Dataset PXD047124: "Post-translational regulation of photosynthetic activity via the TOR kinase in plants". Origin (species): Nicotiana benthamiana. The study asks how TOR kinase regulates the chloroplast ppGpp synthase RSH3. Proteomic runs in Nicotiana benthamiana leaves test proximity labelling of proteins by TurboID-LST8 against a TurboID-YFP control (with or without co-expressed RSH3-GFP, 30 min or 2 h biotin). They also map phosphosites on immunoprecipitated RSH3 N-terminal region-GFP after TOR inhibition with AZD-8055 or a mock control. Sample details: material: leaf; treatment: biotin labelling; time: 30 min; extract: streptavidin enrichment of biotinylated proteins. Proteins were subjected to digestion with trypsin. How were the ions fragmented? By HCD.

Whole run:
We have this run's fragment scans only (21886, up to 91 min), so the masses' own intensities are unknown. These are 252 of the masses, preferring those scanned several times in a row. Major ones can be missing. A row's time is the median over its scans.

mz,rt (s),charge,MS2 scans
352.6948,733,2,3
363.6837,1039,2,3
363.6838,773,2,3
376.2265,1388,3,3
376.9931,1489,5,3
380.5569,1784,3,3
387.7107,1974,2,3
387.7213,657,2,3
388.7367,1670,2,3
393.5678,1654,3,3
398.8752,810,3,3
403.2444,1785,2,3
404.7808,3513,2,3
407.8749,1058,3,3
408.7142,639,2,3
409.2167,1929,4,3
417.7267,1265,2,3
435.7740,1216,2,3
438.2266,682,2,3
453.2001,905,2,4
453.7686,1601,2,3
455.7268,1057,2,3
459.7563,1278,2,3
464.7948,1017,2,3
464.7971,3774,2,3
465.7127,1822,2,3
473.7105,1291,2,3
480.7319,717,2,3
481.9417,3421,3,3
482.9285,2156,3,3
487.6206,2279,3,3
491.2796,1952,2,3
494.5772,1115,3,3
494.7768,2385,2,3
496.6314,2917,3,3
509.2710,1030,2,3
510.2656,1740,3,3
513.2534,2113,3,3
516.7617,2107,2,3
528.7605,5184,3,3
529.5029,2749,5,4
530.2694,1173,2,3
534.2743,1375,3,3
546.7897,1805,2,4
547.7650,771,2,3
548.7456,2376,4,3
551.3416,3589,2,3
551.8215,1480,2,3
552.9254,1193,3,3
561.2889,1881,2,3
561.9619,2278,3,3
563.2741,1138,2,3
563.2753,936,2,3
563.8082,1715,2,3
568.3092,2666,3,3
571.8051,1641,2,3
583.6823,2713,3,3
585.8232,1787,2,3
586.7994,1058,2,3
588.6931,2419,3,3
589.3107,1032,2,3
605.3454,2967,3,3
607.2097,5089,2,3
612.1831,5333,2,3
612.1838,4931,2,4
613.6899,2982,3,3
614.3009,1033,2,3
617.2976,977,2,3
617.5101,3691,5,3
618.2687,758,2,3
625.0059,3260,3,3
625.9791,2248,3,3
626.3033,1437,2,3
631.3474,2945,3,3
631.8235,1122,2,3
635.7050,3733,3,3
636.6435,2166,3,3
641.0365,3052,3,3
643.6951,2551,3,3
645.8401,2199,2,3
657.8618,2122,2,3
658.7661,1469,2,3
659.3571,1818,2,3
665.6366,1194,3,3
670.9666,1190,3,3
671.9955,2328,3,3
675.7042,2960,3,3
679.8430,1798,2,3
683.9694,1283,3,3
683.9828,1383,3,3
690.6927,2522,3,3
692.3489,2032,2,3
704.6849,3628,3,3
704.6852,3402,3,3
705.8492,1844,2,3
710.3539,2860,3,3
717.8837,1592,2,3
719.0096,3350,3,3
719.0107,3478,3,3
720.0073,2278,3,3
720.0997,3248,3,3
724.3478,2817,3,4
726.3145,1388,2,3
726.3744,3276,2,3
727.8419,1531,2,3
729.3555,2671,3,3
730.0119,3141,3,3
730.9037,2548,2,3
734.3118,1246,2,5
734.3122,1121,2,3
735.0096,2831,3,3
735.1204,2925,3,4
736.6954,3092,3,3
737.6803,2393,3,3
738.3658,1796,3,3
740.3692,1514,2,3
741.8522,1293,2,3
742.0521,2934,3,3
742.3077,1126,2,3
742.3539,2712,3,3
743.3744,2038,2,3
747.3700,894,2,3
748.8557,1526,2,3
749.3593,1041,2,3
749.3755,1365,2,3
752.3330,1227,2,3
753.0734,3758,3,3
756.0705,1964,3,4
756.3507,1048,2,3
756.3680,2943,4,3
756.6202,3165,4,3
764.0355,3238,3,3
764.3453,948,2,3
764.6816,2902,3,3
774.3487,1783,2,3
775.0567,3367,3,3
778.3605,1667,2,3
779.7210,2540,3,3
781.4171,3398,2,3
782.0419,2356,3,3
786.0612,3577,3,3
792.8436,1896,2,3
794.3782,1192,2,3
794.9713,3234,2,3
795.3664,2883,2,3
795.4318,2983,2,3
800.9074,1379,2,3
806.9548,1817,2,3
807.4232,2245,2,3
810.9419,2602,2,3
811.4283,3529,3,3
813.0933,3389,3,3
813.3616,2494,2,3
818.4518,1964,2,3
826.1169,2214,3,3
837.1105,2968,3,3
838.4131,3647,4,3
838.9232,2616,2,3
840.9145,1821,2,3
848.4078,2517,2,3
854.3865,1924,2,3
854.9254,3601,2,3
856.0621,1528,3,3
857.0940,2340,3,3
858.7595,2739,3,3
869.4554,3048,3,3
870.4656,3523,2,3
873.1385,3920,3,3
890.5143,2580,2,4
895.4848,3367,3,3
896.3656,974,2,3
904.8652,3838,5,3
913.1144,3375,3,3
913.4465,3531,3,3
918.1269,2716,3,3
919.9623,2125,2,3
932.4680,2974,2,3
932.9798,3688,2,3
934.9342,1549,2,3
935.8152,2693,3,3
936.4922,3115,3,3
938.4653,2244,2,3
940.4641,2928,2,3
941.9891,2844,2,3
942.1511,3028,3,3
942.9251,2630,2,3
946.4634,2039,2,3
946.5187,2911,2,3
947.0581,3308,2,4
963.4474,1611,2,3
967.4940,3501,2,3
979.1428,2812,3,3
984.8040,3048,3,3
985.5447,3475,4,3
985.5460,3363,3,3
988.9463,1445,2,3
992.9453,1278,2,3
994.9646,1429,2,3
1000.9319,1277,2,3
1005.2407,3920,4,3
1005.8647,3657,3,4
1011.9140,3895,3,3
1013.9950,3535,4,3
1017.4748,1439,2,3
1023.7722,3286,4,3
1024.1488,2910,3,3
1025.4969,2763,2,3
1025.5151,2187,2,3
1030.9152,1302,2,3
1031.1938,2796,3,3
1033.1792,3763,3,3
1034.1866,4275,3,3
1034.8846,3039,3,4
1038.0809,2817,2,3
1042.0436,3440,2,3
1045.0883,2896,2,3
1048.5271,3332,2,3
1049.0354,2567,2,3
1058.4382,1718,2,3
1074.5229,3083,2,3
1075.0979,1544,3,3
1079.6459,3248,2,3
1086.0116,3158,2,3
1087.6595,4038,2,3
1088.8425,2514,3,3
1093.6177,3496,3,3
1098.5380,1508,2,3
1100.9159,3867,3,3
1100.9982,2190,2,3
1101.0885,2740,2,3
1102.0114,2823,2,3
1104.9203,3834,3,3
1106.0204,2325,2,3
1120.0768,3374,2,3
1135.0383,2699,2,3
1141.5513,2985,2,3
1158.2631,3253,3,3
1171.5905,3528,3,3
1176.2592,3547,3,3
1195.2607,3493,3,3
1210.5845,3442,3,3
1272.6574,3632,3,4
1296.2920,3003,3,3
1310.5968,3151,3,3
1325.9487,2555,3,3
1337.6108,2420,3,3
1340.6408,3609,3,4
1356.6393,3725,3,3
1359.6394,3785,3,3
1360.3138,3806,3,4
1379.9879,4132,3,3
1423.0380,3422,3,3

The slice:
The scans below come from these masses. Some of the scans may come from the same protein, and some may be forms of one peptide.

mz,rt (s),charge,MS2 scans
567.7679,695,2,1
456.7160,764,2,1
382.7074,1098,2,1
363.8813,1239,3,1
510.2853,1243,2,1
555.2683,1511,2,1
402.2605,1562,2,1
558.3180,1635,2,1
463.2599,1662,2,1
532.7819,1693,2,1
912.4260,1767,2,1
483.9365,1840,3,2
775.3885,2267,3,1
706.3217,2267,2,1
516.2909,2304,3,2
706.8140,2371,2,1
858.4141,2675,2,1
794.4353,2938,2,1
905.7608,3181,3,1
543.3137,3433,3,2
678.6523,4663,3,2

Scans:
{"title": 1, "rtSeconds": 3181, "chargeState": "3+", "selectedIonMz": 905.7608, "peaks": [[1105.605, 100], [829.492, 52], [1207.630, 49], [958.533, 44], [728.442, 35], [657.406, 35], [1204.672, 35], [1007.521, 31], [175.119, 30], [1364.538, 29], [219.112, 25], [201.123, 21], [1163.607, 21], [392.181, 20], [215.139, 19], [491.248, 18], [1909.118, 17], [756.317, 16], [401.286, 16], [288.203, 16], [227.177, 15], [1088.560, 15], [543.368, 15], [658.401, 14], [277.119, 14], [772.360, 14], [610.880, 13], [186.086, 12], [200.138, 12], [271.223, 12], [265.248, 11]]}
Explained peaks: y1+ = 175.12; int(AN) = 186.09; b2+ = 219.11; int(IL) = 227.18; int(FE) = 277.12; y2+ = 288.20; y3+ = 401.29; y5+ = 543.37; y6+ = 657.41; y7+ = 728.44; y8+ = 829.49; y9+ = 958.53; y10-NH3+ = 1088.56; y10+ = 1105.61; y11+ = 1204.67; b14+ = 1364.54
Suggested sequence: FALADAGDGMDDANFVFETANAAILR
Assignment confidence: 0.90
Protein: leucine--tRNA ligase (LOC107805395, A0A1S4B7I8, Nicotiana tabacum)

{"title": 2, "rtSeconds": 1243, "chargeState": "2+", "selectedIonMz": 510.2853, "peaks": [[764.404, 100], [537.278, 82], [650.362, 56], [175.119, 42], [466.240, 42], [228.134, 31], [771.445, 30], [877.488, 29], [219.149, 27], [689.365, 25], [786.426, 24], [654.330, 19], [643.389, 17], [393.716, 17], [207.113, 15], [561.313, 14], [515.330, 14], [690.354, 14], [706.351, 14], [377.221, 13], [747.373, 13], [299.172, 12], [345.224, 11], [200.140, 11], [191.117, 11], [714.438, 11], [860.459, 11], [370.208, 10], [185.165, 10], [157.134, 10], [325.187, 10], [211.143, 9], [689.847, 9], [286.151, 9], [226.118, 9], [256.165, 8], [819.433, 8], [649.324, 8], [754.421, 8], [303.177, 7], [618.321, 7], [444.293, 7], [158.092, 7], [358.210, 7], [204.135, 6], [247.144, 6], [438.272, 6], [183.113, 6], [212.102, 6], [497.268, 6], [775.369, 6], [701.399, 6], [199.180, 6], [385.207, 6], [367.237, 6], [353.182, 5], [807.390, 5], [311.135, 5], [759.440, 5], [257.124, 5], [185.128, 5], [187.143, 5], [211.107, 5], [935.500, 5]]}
Explained peaks: int(AL-CO) = 157.13; y1-NH3+ = 158.09; y1+ = 175.12; int(AL) = 185.13; int(LN-CO) = 200.14; int(LN) = 228.13; b3+ = 256.17; y2-NH3+ = 286.15; int(ALN) = 299.17; y2+ = 303.18; b4-NH3+ = 353.18; b4+ = 370.21; y3+ = 466.24; y4+ = 537.28; y5+ = 650.36; y6-NH3+ = 747.37; y6+ = 764.40; y7-NH3+ = 860.46; y7+ = 877.49
Suggested sequence: AALNLAYQR
Assignment confidence: 0.99
Protein: leucine--tRNA ligase (LOC107805395, A0A1S4B7I8, Nicotiana tabacum)

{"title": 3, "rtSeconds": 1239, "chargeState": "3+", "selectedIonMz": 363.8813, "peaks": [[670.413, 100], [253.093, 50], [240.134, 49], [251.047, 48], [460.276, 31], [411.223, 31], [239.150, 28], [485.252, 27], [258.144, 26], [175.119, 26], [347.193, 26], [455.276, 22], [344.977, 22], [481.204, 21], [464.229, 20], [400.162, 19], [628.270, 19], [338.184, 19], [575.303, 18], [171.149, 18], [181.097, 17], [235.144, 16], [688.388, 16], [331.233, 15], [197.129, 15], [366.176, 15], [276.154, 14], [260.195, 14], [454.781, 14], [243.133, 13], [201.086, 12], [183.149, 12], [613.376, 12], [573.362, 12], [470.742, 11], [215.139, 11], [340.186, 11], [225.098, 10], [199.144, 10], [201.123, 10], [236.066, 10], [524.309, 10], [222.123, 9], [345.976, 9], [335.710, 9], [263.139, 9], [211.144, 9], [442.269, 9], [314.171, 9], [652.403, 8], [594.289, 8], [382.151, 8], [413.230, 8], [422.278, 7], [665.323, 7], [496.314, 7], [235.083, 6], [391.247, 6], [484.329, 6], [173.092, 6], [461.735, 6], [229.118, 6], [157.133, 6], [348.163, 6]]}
Explained peaks: y2+ = 260.20; int(LEA) = 314.17; y3+ = 331.23; y6++ = 335.71; int(PLE) = 340.19; y7-NH3++ = 391.25; int(PLEA) = 411.22; y4-H2O+ = 442.27; y8-H2O++ = 454.78; y8-NH3++ = 455.28; y4+ = 460.28; int(PLEAL) = 524.31; y5+ = 573.36; y6-H2O+ = 652.40; y6+ = 670.41
Suggested sequence: YQKPLEALK
Assignment confidence: 0.99
Protein: Presequence protease 1, chloroplastic/mitochondrial-like (LOC104212641, A0A1U7V1K6, Nicotiana sylvestris)
Likely co-fragmented peptide: FDHIDLAEK, 3+, precursor 363.19. Ions: y2+ = 276.15; y3+ = 347.19; b3+ = 400.16; y5+ = 575.30; b5+ = 628.27; y6+ = 688.39

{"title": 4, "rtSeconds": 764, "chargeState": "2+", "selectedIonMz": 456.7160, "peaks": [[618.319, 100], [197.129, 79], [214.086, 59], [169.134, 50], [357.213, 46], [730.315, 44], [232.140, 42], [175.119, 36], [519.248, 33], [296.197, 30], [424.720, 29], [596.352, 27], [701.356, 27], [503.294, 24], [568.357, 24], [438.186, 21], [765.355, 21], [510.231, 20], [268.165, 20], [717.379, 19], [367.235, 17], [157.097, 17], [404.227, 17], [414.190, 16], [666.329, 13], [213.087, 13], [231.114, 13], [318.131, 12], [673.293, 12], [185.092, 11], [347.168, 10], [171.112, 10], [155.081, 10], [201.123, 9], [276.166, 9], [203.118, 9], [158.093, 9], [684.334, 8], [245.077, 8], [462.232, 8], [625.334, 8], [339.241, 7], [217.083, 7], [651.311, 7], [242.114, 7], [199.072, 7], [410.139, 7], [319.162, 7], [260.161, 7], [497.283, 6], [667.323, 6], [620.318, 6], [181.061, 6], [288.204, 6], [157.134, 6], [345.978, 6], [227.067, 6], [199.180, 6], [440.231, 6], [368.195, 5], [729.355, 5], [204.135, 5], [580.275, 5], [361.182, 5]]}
Explained peaks: y1-NH3+ = 158.09; y1+ = 175.12; b2-CH4SO+ = 231.11; y2+ = 276.17; y3+ = 404.23; b3+ = 410.14; prec-CH4SO++ = 424.72; y4+ = 503.29; y5+ = 618.32; y6-CH4SO+ = 701.36; y6+ = 765.36
Suggested sequence: FM[+15.9949]DVQTR
Assignment confidence: 0.99
Protein: leucine--tRNA ligase (LOC107805395, A0A1S4B7I8, Nicotiana tabacum)
Likely co-fragmented peptide: SPGYYDGR, 2+, precursor 457.70. Ions: b2+ = 185.09; y2+ = 232.14; b3+ = 242.11; y3+ = 347.17; y4+ = 510.23; y5+ = 673.29; y6+ = 730.32

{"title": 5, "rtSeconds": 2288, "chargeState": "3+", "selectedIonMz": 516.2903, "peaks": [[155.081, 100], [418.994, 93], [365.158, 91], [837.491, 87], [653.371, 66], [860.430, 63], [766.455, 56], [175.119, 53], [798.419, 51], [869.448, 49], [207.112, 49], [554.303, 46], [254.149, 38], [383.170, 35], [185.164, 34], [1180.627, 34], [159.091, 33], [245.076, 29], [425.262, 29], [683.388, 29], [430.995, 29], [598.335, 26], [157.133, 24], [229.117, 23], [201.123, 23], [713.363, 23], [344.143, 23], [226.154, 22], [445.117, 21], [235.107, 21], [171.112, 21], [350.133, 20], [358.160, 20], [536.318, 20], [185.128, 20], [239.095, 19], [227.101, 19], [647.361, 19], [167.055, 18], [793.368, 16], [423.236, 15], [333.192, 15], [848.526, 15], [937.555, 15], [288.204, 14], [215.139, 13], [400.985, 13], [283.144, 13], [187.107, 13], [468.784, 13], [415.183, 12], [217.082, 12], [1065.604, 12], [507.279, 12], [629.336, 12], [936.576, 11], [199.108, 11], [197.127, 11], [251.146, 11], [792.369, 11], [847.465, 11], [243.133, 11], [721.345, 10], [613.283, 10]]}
Explained peaks: b2+ = 155.08; y1+ = 175.12; a3+ = 226.15; b3+ = 254.15; y2+ = 288.20; int(DEV) = 344.14; int(IDE) = 358.16; int(DEVA) = 415.18; y3+ = 425.26; y8++ = 468.78; y4+ = 554.30; y11++ = 647.36; y5+ = 653.37; y6+ = 766.46; y7+ = 837.49; y9+ = 1065.60; y10+ = 1180.63
Suggested sequence: GPVIDEVALVEHLR
Assignment confidence: 0.99
Protein: glycerate dehydrogenase (LOC104231464, A0A1U7X7A4, Nicotiana sylvestris)

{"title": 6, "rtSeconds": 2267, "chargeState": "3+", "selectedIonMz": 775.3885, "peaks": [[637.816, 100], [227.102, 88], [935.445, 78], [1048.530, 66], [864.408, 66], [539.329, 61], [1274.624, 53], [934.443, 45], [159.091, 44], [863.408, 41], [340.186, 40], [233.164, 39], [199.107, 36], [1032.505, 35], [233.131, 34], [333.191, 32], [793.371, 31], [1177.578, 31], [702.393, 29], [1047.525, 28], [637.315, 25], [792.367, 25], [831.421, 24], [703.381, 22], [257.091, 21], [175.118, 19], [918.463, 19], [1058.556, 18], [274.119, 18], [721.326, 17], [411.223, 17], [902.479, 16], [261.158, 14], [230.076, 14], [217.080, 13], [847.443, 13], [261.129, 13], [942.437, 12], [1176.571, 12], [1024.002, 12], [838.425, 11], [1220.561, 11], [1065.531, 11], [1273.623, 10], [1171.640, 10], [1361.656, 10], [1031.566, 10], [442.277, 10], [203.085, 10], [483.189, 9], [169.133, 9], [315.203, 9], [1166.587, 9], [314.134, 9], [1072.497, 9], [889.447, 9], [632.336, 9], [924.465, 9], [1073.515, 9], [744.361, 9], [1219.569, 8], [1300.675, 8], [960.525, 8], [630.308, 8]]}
Explained peaks: y1+ = 175.12; a2+ = 233.16; b2+ = 261.16; y5+ = 632.34; y6+ = 703.38; y14++ = 838.43; y16++ = 924.47; y18-NH3++ = 1024.00; y18++ = 1032.51; y9+ = 1058.56; y10+ = 1171.64; y11+ = 1300.68
Suggested sequence: LFSEATNFNELNQLAEEAKR
Assignment confidence: 0.90
Protein: Plasma membrane ATPase 2 (LOC107765797, A0AC58TS03, Nicotiana tabacum)
Likely co-fragmented peptide: WSPELAAAC[+57.0215]EVWK, 2+, precursor 773.87. Ions: b2+ = 274.12; y2+ = 333.19; y6+ = 792.37; y7+ = 863.41; y8+ = 934.44; y9+ = 1047.53; y10+ = 1176.57; y11+ = 1273.62

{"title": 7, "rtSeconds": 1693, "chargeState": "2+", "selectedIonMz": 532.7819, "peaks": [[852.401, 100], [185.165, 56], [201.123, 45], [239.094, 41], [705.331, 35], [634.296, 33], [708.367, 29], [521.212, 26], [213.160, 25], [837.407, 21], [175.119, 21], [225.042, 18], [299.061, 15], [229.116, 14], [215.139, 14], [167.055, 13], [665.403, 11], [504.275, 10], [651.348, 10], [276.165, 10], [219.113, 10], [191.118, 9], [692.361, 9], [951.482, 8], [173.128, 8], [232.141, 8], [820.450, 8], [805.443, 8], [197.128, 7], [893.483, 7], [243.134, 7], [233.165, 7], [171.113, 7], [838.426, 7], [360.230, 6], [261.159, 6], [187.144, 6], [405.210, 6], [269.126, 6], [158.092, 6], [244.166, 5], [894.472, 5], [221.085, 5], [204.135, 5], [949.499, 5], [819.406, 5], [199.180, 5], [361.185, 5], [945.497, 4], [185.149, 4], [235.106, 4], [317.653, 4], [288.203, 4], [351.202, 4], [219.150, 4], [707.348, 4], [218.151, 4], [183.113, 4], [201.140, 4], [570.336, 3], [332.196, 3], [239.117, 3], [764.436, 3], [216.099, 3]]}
Explained peaks: y1-NH3+ = 158.09; y1+ = 175.12; a2+ = 185.17; int(FA-CO) = 191.12; b2+ = 213.16; int(FA) = 219.11; y2+ = 232.14; y5++ = 317.65; int(FAI) = 332.20; b3+ = 360.23; y3+ = 361.19; y4+ = 521.21; y5+ = 634.30; y6+ = 705.33; y7+ = 852.40; y8+ = 951.48
Suggested sequence: LVFAIC[+57.0215]EGR
Assignment confidence: 0.99
Protein: Small ribosomal subunit protein uS2c (rps2, Q3C1H0, Nicotiana sylvestris)

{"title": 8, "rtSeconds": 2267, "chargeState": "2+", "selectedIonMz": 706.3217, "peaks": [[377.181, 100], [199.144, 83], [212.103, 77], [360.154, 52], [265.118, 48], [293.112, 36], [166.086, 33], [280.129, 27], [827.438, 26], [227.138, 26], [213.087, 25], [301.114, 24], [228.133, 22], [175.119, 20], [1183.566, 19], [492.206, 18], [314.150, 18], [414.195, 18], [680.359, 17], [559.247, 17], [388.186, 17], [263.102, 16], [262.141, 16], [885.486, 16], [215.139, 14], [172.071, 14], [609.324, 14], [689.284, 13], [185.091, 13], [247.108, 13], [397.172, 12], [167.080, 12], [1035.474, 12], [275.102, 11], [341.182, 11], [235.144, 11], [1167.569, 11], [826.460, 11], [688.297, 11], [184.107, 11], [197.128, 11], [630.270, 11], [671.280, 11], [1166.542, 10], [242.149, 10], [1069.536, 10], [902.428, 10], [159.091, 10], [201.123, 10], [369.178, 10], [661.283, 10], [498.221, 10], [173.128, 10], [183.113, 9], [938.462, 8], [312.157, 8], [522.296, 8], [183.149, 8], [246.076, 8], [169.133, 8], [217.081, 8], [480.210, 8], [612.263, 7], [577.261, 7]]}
Explained peaks: y1+ = 166.09; y2-NH3+ = 263.10; a2+ = 265.12; b2-H2O+ = 275.10; y2+ = 280.13; b2+ = 293.11; int(NGE) = 301.11; y3-NH3+ = 360.15; y3+ = 377.18; b3-H2O+ = 388.19; int(LNGE) = 414.20; y4+ = 492.21; b5-H2O+ = 559.25; b5+ = 577.26; b6-H2O+ = 688.30; b6-NH3+ = 689.28; b8-H2O+ = 902.43
Suggested sequence: EYLNGELTDPNF
Assignment confidence: 0.99
Protein: Photosystem I reaction center subunit III (LOC107779823, A0A1S3YUA1, Nicotiana tabacum)

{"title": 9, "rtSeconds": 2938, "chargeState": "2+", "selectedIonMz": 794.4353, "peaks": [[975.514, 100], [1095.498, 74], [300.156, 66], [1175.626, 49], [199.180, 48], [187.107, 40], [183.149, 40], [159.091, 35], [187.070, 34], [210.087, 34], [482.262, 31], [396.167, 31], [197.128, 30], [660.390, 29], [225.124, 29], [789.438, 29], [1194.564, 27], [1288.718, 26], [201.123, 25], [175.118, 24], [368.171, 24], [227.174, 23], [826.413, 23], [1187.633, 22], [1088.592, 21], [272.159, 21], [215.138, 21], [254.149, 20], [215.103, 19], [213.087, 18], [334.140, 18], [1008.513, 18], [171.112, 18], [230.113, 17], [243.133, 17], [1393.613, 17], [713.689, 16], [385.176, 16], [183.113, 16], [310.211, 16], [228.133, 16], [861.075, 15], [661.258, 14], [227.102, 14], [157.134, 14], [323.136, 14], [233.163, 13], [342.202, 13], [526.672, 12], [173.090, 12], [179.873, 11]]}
Explained peaks: imm(W) = 159.09; b2+ = 187.07; a3+ = 272.16; b3+ = 300.16; int(DII) = 342.20; b5-H2O+ = 482.26; y6+ = 660.39; y7+ = 789.44; y8+ = 975.51; y9+ = 1088.59; y10+ = 1175.63; y11+ = 1288.72
Suggested sequence: EGILSIWETADIIK
Assignment confidence: 0.99
Protein: fructokinase (LOC104222237, A0A1U7WAR5, Nicotiana sylvestris)

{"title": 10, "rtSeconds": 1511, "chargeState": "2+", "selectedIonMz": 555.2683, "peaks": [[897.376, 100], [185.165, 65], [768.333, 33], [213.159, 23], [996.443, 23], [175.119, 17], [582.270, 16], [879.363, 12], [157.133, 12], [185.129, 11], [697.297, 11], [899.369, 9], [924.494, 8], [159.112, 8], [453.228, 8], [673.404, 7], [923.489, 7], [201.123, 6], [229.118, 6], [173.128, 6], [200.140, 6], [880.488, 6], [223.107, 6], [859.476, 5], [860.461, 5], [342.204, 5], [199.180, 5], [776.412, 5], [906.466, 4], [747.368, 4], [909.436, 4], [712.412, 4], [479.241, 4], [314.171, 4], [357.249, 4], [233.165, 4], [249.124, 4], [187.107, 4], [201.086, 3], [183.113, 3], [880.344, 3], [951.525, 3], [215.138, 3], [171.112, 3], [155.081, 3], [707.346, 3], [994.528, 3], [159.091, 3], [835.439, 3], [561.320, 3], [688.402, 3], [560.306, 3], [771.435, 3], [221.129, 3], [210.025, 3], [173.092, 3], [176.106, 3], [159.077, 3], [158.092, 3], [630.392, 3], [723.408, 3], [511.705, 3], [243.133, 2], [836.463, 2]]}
Explained peaks: y1-NH3+ = 158.09; int(EA-CO) = 173.09; y1+ = 175.12; a2+ = 185.17; int(EA) = 201.09; int(VE-CO) = 201.12; b2+ = 213.16; int(VE) = 229.12; b3+ = 342.20; y3+ = 453.23; y4+ = 582.27; y5+ = 697.30; y6+ = 768.33; y7-H2O+ = 879.36; y7-NH3+ = 880.34; y7+ = 897.38; y8+ = 996.44
Suggested sequence: IVEADEFMR
Assignment confidence: 0.99
Protein: glycerate dehydrogenase (LOC104231464, A0A1U7X7A4, Nicotiana sylvestris)

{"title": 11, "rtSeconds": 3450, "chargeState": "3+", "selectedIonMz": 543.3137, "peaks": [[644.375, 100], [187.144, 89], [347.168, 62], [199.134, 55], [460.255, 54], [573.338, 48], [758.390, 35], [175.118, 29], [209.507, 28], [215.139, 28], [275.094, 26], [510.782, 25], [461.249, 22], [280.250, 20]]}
Explained peaks: y1+ = 175.12; a2+ = 187.14; b2+ = 215.14; y3+ = 347.17; y4+ = 460.26; y5+ = 573.34; y6+ = 644.38; b7+ = 758.39
Suggested sequence: TILSVEDILALIGDR
Assignment confidence: 0.99
Protein: glycerate dehydrogenase (LOC104231464, A0A1U7X7A4, Nicotiana sylvestris)

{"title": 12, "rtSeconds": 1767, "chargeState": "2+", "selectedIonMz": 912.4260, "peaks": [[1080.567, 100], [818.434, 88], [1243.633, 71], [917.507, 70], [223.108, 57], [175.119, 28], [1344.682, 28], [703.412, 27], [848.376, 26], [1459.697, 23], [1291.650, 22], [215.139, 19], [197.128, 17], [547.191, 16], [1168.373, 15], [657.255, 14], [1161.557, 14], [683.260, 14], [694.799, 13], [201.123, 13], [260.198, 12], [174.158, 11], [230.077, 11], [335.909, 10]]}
Explained peaks: y1+ = 175.12; int(TV) = 201.12; a2+ = 223.11; int(ND) = 230.08; y6+ = 703.41; y7+ = 818.43; y8+ = 917.51; y9+ = 1080.57; y10+ = 1243.63; y11+ = 1344.68; y12+ = 1459.70
Suggested sequence: SYNDTYYVDSQTVLR
Assignment confidence: 0.99
Protein: phenylalanine--tRNA ligase (LOC107817853, A0A1S4CDK2, Nicotiana tabacum)

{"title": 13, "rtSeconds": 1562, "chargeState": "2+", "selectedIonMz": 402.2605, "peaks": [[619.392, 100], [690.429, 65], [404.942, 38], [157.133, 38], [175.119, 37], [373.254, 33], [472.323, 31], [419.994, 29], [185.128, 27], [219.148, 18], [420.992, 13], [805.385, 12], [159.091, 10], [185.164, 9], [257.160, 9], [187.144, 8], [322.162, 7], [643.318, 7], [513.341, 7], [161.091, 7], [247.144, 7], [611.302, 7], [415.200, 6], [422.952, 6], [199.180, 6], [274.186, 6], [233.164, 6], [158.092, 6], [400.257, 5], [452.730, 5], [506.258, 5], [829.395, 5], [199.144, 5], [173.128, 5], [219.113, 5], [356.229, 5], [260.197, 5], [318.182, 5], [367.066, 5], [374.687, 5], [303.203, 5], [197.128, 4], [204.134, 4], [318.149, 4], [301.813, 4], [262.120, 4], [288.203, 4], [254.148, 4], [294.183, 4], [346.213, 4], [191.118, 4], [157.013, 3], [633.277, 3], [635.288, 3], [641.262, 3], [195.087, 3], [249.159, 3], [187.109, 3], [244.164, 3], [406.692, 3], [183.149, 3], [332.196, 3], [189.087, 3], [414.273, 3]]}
Explained peaks: a2+ = 157.13; y1-NH3+ = 158.09; y1+ = 175.12; b2+ = 185.13; int(AF-CO) = 191.12; int(VV) = 199.14; int(AF) = 219.11; int(FV-CO) = 219.15; int(FV) = 247.14; y2-NH3+ = 257.16; y2+ = 274.19; int(AFV) = 318.18; b3+ = 332.20; int(FVV) = 346.21; y3-NH3+ = 356.23; y3+ = 373.25; y4+ = 472.32; y5+ = 619.39; y6+ = 690.43
Suggested sequence: IAFVVVR
Assignment confidence: 0.98
Protein: aspartate--tRNA ligase (LOC104238567, A0A1U7XK50, Nicotiana sylvestris)

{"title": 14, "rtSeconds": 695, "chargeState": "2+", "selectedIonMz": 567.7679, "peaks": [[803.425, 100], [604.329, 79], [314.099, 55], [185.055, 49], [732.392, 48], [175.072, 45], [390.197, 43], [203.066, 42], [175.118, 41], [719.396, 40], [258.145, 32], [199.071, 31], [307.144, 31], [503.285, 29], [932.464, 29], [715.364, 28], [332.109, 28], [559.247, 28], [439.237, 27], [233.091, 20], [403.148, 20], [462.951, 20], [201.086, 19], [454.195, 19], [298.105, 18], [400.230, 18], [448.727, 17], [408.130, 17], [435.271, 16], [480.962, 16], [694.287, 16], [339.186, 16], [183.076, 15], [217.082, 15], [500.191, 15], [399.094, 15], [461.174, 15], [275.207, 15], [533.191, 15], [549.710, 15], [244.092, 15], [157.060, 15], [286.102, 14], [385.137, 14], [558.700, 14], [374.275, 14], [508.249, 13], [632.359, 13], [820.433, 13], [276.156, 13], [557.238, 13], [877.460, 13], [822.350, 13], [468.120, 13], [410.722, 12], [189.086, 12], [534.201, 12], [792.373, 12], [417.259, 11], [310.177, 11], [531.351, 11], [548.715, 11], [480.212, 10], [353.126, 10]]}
Explained peaks: a2+ = 175.07; int(EA-H2O) = 183.08; b2-H2O+ = 185.06; int(SE-CO) = 189.09; int(SE-H2O) = 199.07; int(EA) = 201.09; b2+ = 203.07; int(SE) = 217.08; int(NE) = 244.09; y2-H2O+ = 258.15; y2+ = 276.16; b3-H2O+ = 314.10; b3+ = 332.11; b4-H2O+ = 385.14; y3+ = 390.20; b4+ = 403.15; y4+ = 503.29; prec-NH3++ = 559.25; y5+ = 604.33; y6-NH3+ = 715.36; y6+ = 732.39; y7+ = 803.43; y8+ = 932.46
Suggested sequence: DSEAQTLNEK
Assignment confidence: 0.99
Protein: LOW QUALITY PROTEIN: myosin heavy chain, cardiac muscle isoform (LOC104250097, A0A1U7YLK7, Nicotiana sylvestris)

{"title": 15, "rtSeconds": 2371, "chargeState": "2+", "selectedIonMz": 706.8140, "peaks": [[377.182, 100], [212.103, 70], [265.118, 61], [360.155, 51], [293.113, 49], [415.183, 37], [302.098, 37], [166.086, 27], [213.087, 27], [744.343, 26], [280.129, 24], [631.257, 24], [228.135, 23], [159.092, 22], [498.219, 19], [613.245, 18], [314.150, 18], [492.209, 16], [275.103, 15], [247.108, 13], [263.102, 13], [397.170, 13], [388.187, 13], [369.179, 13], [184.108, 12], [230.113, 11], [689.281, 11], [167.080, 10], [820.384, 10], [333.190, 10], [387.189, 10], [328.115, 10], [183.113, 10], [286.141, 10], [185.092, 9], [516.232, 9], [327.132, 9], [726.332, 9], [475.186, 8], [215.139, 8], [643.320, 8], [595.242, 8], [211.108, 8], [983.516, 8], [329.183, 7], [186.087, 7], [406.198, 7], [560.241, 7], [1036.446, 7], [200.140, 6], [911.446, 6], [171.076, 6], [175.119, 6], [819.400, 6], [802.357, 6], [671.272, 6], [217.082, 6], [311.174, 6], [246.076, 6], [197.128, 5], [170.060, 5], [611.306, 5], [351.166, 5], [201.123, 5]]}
Against scan 8, this peptide measures about 0.98 Da heavier. The peaks in common include that scan's b2+, y1+, y2+, y3+ and y4+.
Explained peaks: y1+ = 166.09; int(PN-CO) = 184.11; int(DP-CO) = 185.09; int(LT-H2O) = 197.13; int(PN) = 212.10; int(DP) = 213.09; int(LT) = 215.14; int(TD) = 217.08; y2-NH3+ = 263.10; a2+ = 265.12; b2-H2O+ = 275.10; y2+ = 280.13; int(LN[+0.9840]G) = 286.14; b2+ = 293.11; int(N[+0.9840]GE) = 302.10; int(DPN) = 327.13; y3-NH3+ = 360.16; y3+ = 377.18; b3-H2O+ = 388.19; b3+ = 406.20; int(LN[+0.9840]GE) = 415.18; y4-NH3+ = 475.19; y4+ = 492.21; b5-H2O+ = 560.24; b6-H2O+ = 689.28; b7-H2O+ = 802.36; b9+ = 1036.45
Suggested sequence: EYLN[+0.9840]GELTDPNF
Assignment confidence: 0.95
Protein: Photosystem I reaction center subunit III (LOC107779823, A0A1S3YUA1, Nicotiana tabacum)

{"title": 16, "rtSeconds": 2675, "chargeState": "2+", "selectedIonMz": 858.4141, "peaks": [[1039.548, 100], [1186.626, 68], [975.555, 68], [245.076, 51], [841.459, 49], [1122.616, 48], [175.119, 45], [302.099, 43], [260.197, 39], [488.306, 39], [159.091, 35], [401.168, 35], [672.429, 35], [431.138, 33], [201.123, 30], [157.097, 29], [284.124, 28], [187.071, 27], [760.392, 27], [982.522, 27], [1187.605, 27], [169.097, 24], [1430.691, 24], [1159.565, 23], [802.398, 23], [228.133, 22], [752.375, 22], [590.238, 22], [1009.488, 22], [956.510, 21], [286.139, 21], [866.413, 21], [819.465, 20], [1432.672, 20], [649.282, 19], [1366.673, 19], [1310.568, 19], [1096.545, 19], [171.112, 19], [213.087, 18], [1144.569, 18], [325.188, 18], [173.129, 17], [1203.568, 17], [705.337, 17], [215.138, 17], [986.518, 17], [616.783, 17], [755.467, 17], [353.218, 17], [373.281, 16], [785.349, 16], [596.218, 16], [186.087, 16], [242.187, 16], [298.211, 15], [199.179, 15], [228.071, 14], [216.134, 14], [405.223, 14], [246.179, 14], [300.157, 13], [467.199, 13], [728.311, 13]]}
Explained peaks: b2+ = 157.10; y2-H2O+ = 242.19; y2+ = 260.20; b3+ = 286.14; int(LAD) = 300.16; int(GED) = 302.10; y3+ = 373.28; b4+ = 401.17; int(GEDE) = 431.14; y4+ = 488.31; y6+ = 672.43; y7-CH4SO+ = 755.47; y7+ = 819.47; y9-CH4SO+ = 975.56; y8+ = 982.52; y9+ = 1039.55; y10-CH4SO+ = 1122.62; y10+ = 1186.63; y12+ = 1430.69
Suggested sequence: VGEDEFGYM[+15.9949]LADILK
Assignment confidence: 0.99
Protein: fructokinase (LOC104222237, A0A1U7WAR5, Nicotiana sylvestris)

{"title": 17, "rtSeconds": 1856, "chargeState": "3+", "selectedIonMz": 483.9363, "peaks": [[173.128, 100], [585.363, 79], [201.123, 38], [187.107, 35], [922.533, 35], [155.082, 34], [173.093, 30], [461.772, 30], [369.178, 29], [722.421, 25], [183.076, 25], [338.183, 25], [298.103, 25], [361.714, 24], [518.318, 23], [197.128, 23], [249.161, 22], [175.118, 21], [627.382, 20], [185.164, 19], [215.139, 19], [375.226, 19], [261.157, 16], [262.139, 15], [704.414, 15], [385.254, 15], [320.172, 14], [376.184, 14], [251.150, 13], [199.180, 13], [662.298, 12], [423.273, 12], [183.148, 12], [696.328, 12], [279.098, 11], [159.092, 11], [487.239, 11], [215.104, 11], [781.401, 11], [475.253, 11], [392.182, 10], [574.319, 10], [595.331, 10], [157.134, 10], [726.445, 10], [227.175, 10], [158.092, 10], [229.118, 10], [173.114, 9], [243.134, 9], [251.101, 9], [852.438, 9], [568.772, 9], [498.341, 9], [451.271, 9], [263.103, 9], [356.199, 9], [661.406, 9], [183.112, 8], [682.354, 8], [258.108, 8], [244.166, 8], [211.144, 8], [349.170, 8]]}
Explained peaks: a2+ = 173.09; b2-H2O+ = 183.08; y2+ = 262.14; b3-H2O+ = 298.10; int(SLH-H2O) = 320.17; int(SLH) = 338.18; y6++ = 361.71; y3+ = 375.23; y8++ = 461.77; y9++ = 518.32; y5+ = 585.36; y6-H2O+ = 704.41; y6+ = 722.42; y8+ = 922.53
Suggested sequence: EADVISLHPILDK
Assignment confidence: 0.99
Protein: glycerate dehydrogenase (LOC104231464, A0A1U7X7A4, Nicotiana sylvestris)

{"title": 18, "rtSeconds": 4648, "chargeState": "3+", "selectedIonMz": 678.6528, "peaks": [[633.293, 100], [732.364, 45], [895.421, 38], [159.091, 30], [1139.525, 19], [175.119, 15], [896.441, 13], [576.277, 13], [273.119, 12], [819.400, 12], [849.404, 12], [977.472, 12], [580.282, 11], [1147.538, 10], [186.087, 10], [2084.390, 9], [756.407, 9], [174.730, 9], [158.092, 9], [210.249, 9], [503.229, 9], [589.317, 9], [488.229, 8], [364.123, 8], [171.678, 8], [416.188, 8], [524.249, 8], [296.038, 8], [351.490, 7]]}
Explained peaks: none made
Suggested sequence: unidentified

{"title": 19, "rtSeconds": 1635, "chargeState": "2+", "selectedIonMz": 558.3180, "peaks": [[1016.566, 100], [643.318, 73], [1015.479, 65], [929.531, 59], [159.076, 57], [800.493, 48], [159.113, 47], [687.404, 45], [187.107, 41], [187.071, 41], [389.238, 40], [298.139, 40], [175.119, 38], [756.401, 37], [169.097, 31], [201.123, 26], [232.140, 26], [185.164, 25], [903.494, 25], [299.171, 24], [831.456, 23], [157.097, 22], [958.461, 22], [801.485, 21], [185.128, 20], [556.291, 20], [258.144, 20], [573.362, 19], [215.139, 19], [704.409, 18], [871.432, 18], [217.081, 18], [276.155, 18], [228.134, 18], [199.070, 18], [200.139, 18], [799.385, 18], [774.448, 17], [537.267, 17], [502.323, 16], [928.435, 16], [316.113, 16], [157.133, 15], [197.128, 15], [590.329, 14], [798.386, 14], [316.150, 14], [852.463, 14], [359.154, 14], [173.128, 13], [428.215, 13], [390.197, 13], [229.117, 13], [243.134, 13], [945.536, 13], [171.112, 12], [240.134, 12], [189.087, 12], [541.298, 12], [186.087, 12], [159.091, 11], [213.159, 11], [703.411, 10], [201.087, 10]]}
Explained peaks: a2+ = 159.11; b2-H2O+ = 169.10; b2+ = 187.11; y2-H2O+ = 258.14; y2+ = 276.16; b3-H2O+ = 298.14; int(LNA) = 299.17; b3+ = 316.15; y3+ = 389.24; int(ELNA) = 428.22; y4+ = 502.32; y5+ = 573.36; y6+ = 687.40; y7+ = 800.49; y8+ = 929.53; y9+ = 1016.57
Suggested sequence: VSELNAILEK
Assignment confidence: 0.99
Protein: LOW QUALITY PROTEIN: myosin heavy chain, cardiac muscle isoform (LOC104250097, A0A1U7YLK7, Nicotiana sylvestris)
Likely co-fragmented peptide: VGSDLSAFYR, 2+, precursor 557.78. Ions: b2+ = 157.10; y1+ = 175.12; b4+ = 359.15; y4+ = 556.29; y5+ = 643.32; y6+ = 756.40; y7+ = 871.43; y8+ = 958.46; y9+ = 1015.48

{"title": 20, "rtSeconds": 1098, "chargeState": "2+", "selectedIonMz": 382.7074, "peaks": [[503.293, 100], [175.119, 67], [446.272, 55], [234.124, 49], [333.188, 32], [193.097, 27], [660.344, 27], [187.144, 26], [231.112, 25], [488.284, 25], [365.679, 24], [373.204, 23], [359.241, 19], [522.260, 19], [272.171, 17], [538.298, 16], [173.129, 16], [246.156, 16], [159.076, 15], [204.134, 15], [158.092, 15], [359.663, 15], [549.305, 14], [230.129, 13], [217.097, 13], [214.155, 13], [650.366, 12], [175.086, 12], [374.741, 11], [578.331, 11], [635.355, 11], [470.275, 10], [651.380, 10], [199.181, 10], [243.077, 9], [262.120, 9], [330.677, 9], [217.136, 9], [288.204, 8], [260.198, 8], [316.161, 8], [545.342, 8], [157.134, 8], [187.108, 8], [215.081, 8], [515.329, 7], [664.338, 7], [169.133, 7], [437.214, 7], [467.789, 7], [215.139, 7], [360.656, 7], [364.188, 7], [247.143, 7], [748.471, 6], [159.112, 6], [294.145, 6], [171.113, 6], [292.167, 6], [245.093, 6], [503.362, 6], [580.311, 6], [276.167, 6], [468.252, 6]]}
Explained peaks: y1-NH3+ = 158.09; y1+ = 175.12; a2+ = 234.12; b2-NH3+ = 245.09; b2+ = 262.12; y2+ = 276.17; y3-NH3+ = 316.16; y3+ = 333.19; y4+ = 446.27; y5+ = 503.29; y6+ = 650.37
Suggested sequence: NFGLGTR
Assignment confidence: 0.99
Protein: a variant or close relative of leucine--tRNA ligase (LOC107805395, A0A1S4B7I8, Nicotiana tabacum)

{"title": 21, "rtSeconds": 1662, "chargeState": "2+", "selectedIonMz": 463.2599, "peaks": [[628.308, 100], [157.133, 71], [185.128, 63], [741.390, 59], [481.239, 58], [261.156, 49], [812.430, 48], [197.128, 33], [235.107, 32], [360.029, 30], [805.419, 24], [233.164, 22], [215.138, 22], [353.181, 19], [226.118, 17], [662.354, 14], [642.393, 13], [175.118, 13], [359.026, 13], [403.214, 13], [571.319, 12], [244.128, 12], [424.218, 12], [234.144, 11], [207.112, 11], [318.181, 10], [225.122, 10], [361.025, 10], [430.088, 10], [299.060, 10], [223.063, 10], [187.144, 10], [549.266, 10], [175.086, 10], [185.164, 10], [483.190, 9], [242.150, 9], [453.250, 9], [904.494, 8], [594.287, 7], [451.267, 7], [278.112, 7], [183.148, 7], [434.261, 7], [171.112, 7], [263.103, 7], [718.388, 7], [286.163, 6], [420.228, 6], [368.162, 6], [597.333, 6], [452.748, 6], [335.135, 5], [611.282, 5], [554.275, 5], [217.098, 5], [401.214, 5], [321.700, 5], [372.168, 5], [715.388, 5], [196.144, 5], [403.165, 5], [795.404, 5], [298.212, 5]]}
Explained peaks: a2+ = 157.13; b2+ = 185.13; y2-NH3+ = 244.13; y2+ = 261.16; int(YN) = 278.11; b3+ = 298.21; int(IFG) = 318.18; int(GYN) = 335.14; int(FGY) = 368.16; y3+ = 424.22; y4+ = 481.24; y5-NH3+ = 611.28; y5+ = 628.31; y6+ = 741.39; y7-NH3+ = 795.40; y7+ = 812.43
Suggested sequence: LAIFGYNK
Assignment confidence: 0.99
Protein: Plasma membrane ATPase 2 (LOC107765797, A0AC58TS03, Nicotiana tabacum)
Likely co-fragmented peptide: ELQLVSFHTVSK, 3+, precursor 463.26. Ions: y2+ = 234.14; y4+ = 434.26; y5+ = 571.32; y6+ = 718.39; y7+ = 805.42

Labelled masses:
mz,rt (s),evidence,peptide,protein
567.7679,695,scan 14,DSEAQTLNEK,"LOW QUALITY PROTEIN: myosin heavy chain, cardiac muscle isoform (A0A1U7YLK7)"
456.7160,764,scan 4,FM[+15.9949]DVQTR,leucine--tRNA ligase (A0A1S4B7I8)
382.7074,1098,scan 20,NFGLGTR,a variant or close relative of leucine--tRNA ligase (A0A1S4B7I8)
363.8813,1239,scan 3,YQKPLEALK,"Presequence protease 1, chloroplastic/mitochondrial-like (A0A1U7V1K6)"
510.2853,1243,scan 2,AALNLAYQR,leucine--tRNA ligase (A0A1S4B7I8)
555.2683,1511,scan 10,IVEADEFMR,glycerate dehydrogenase (A0A1U7X7A4)
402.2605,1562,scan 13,IAFVVVR,aspartate--tRNA ligase (A0A1U7XK50)
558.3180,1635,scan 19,VSELNAILEK,"LOW QUALITY PROTEIN: myosin heavy chain, cardiac muscle isoform (A0A1U7YLK7)"
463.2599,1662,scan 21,LAIFGYNK,Plasma membrane ATPase 2 (A0AC58TS03)
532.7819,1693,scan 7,LVFAIC[+57.0215]EGR,rps2
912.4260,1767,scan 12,SYNDTYYVDSQTVLR,phenylalanine--tRNA ligase (A0A1S4CDK2)
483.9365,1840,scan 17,EADVISLHPILDK,glycerate dehydrogenase (A0A1U7X7A4)
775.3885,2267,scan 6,LFSEATNFNELNQLAEEAKR,Plasma membrane ATPase 2 (A0AC58TS03)
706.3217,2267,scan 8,EYLNGELTDPNF,Photosystem I reaction center subunit III (A0A1S3YUA1)
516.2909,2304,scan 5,GPVIDEVALVEHLR,glycerate dehydrogenase (A0A1U7X7A4)
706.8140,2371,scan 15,EYLN[+0.9840]GELTDPNF,Photosystem I reaction center subunit III (A0A1S3YUA1)
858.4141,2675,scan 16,VGEDEFGYM[+15.9949]LADILK,fructokinase (A0A1U7WAR5)
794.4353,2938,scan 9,EGILSIWETADIIK,fructokinase (A0A1U7WAR5)
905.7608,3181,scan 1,FALADAGDGMDDANFVFETANAAILR,leucine--tRNA ligase (A0A1S4B7I8)
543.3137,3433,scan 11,TILSVEDILALIGDR,glycerate dehydrogenase (A0A1U7X7A4)
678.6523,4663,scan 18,unknown,-

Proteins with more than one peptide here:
- Scans 1, 2, 4 and 20: 4 peptides of leucine--tRNA ligase (LOC107805395, A0A1S4B7I8, Nicotiana tabacum) or of its close relatives.
- Scans 5, 10, 11 and 17: 4 peptides of glycerate dehydrogenase (LOC104231464, A0A1U7X7A4, Nicotiana sylvestris). These scans cover residues 48-62, 138-146, 236-248 and 274-287 of its 386 residues.
- Scans 6 and 21: 2 peptides of Plasma membrane ATPase 2 (LOC107765797, A0AC58TS03, Nicotiana tabacum). These scans cover residues 46-53 and 900-919 of its 956 residues.
- Scans 9 and 16: 2 peptides of fructokinase (LOC104222237, A0A1U7WAR5, Nicotiana sylvestris). These scans cover residues 123-137 and 246-259 of its 388 residues.
- Scans 14 and 19: 2 peptides of LOW QUALITY PROTEIN: myosin heavy chain, cardiac muscle isoform (LOC104250097, A0A1U7YLK7, Nicotiana sylvestris). These scans cover residues 542-551 and 823-832 of its 1315 residues.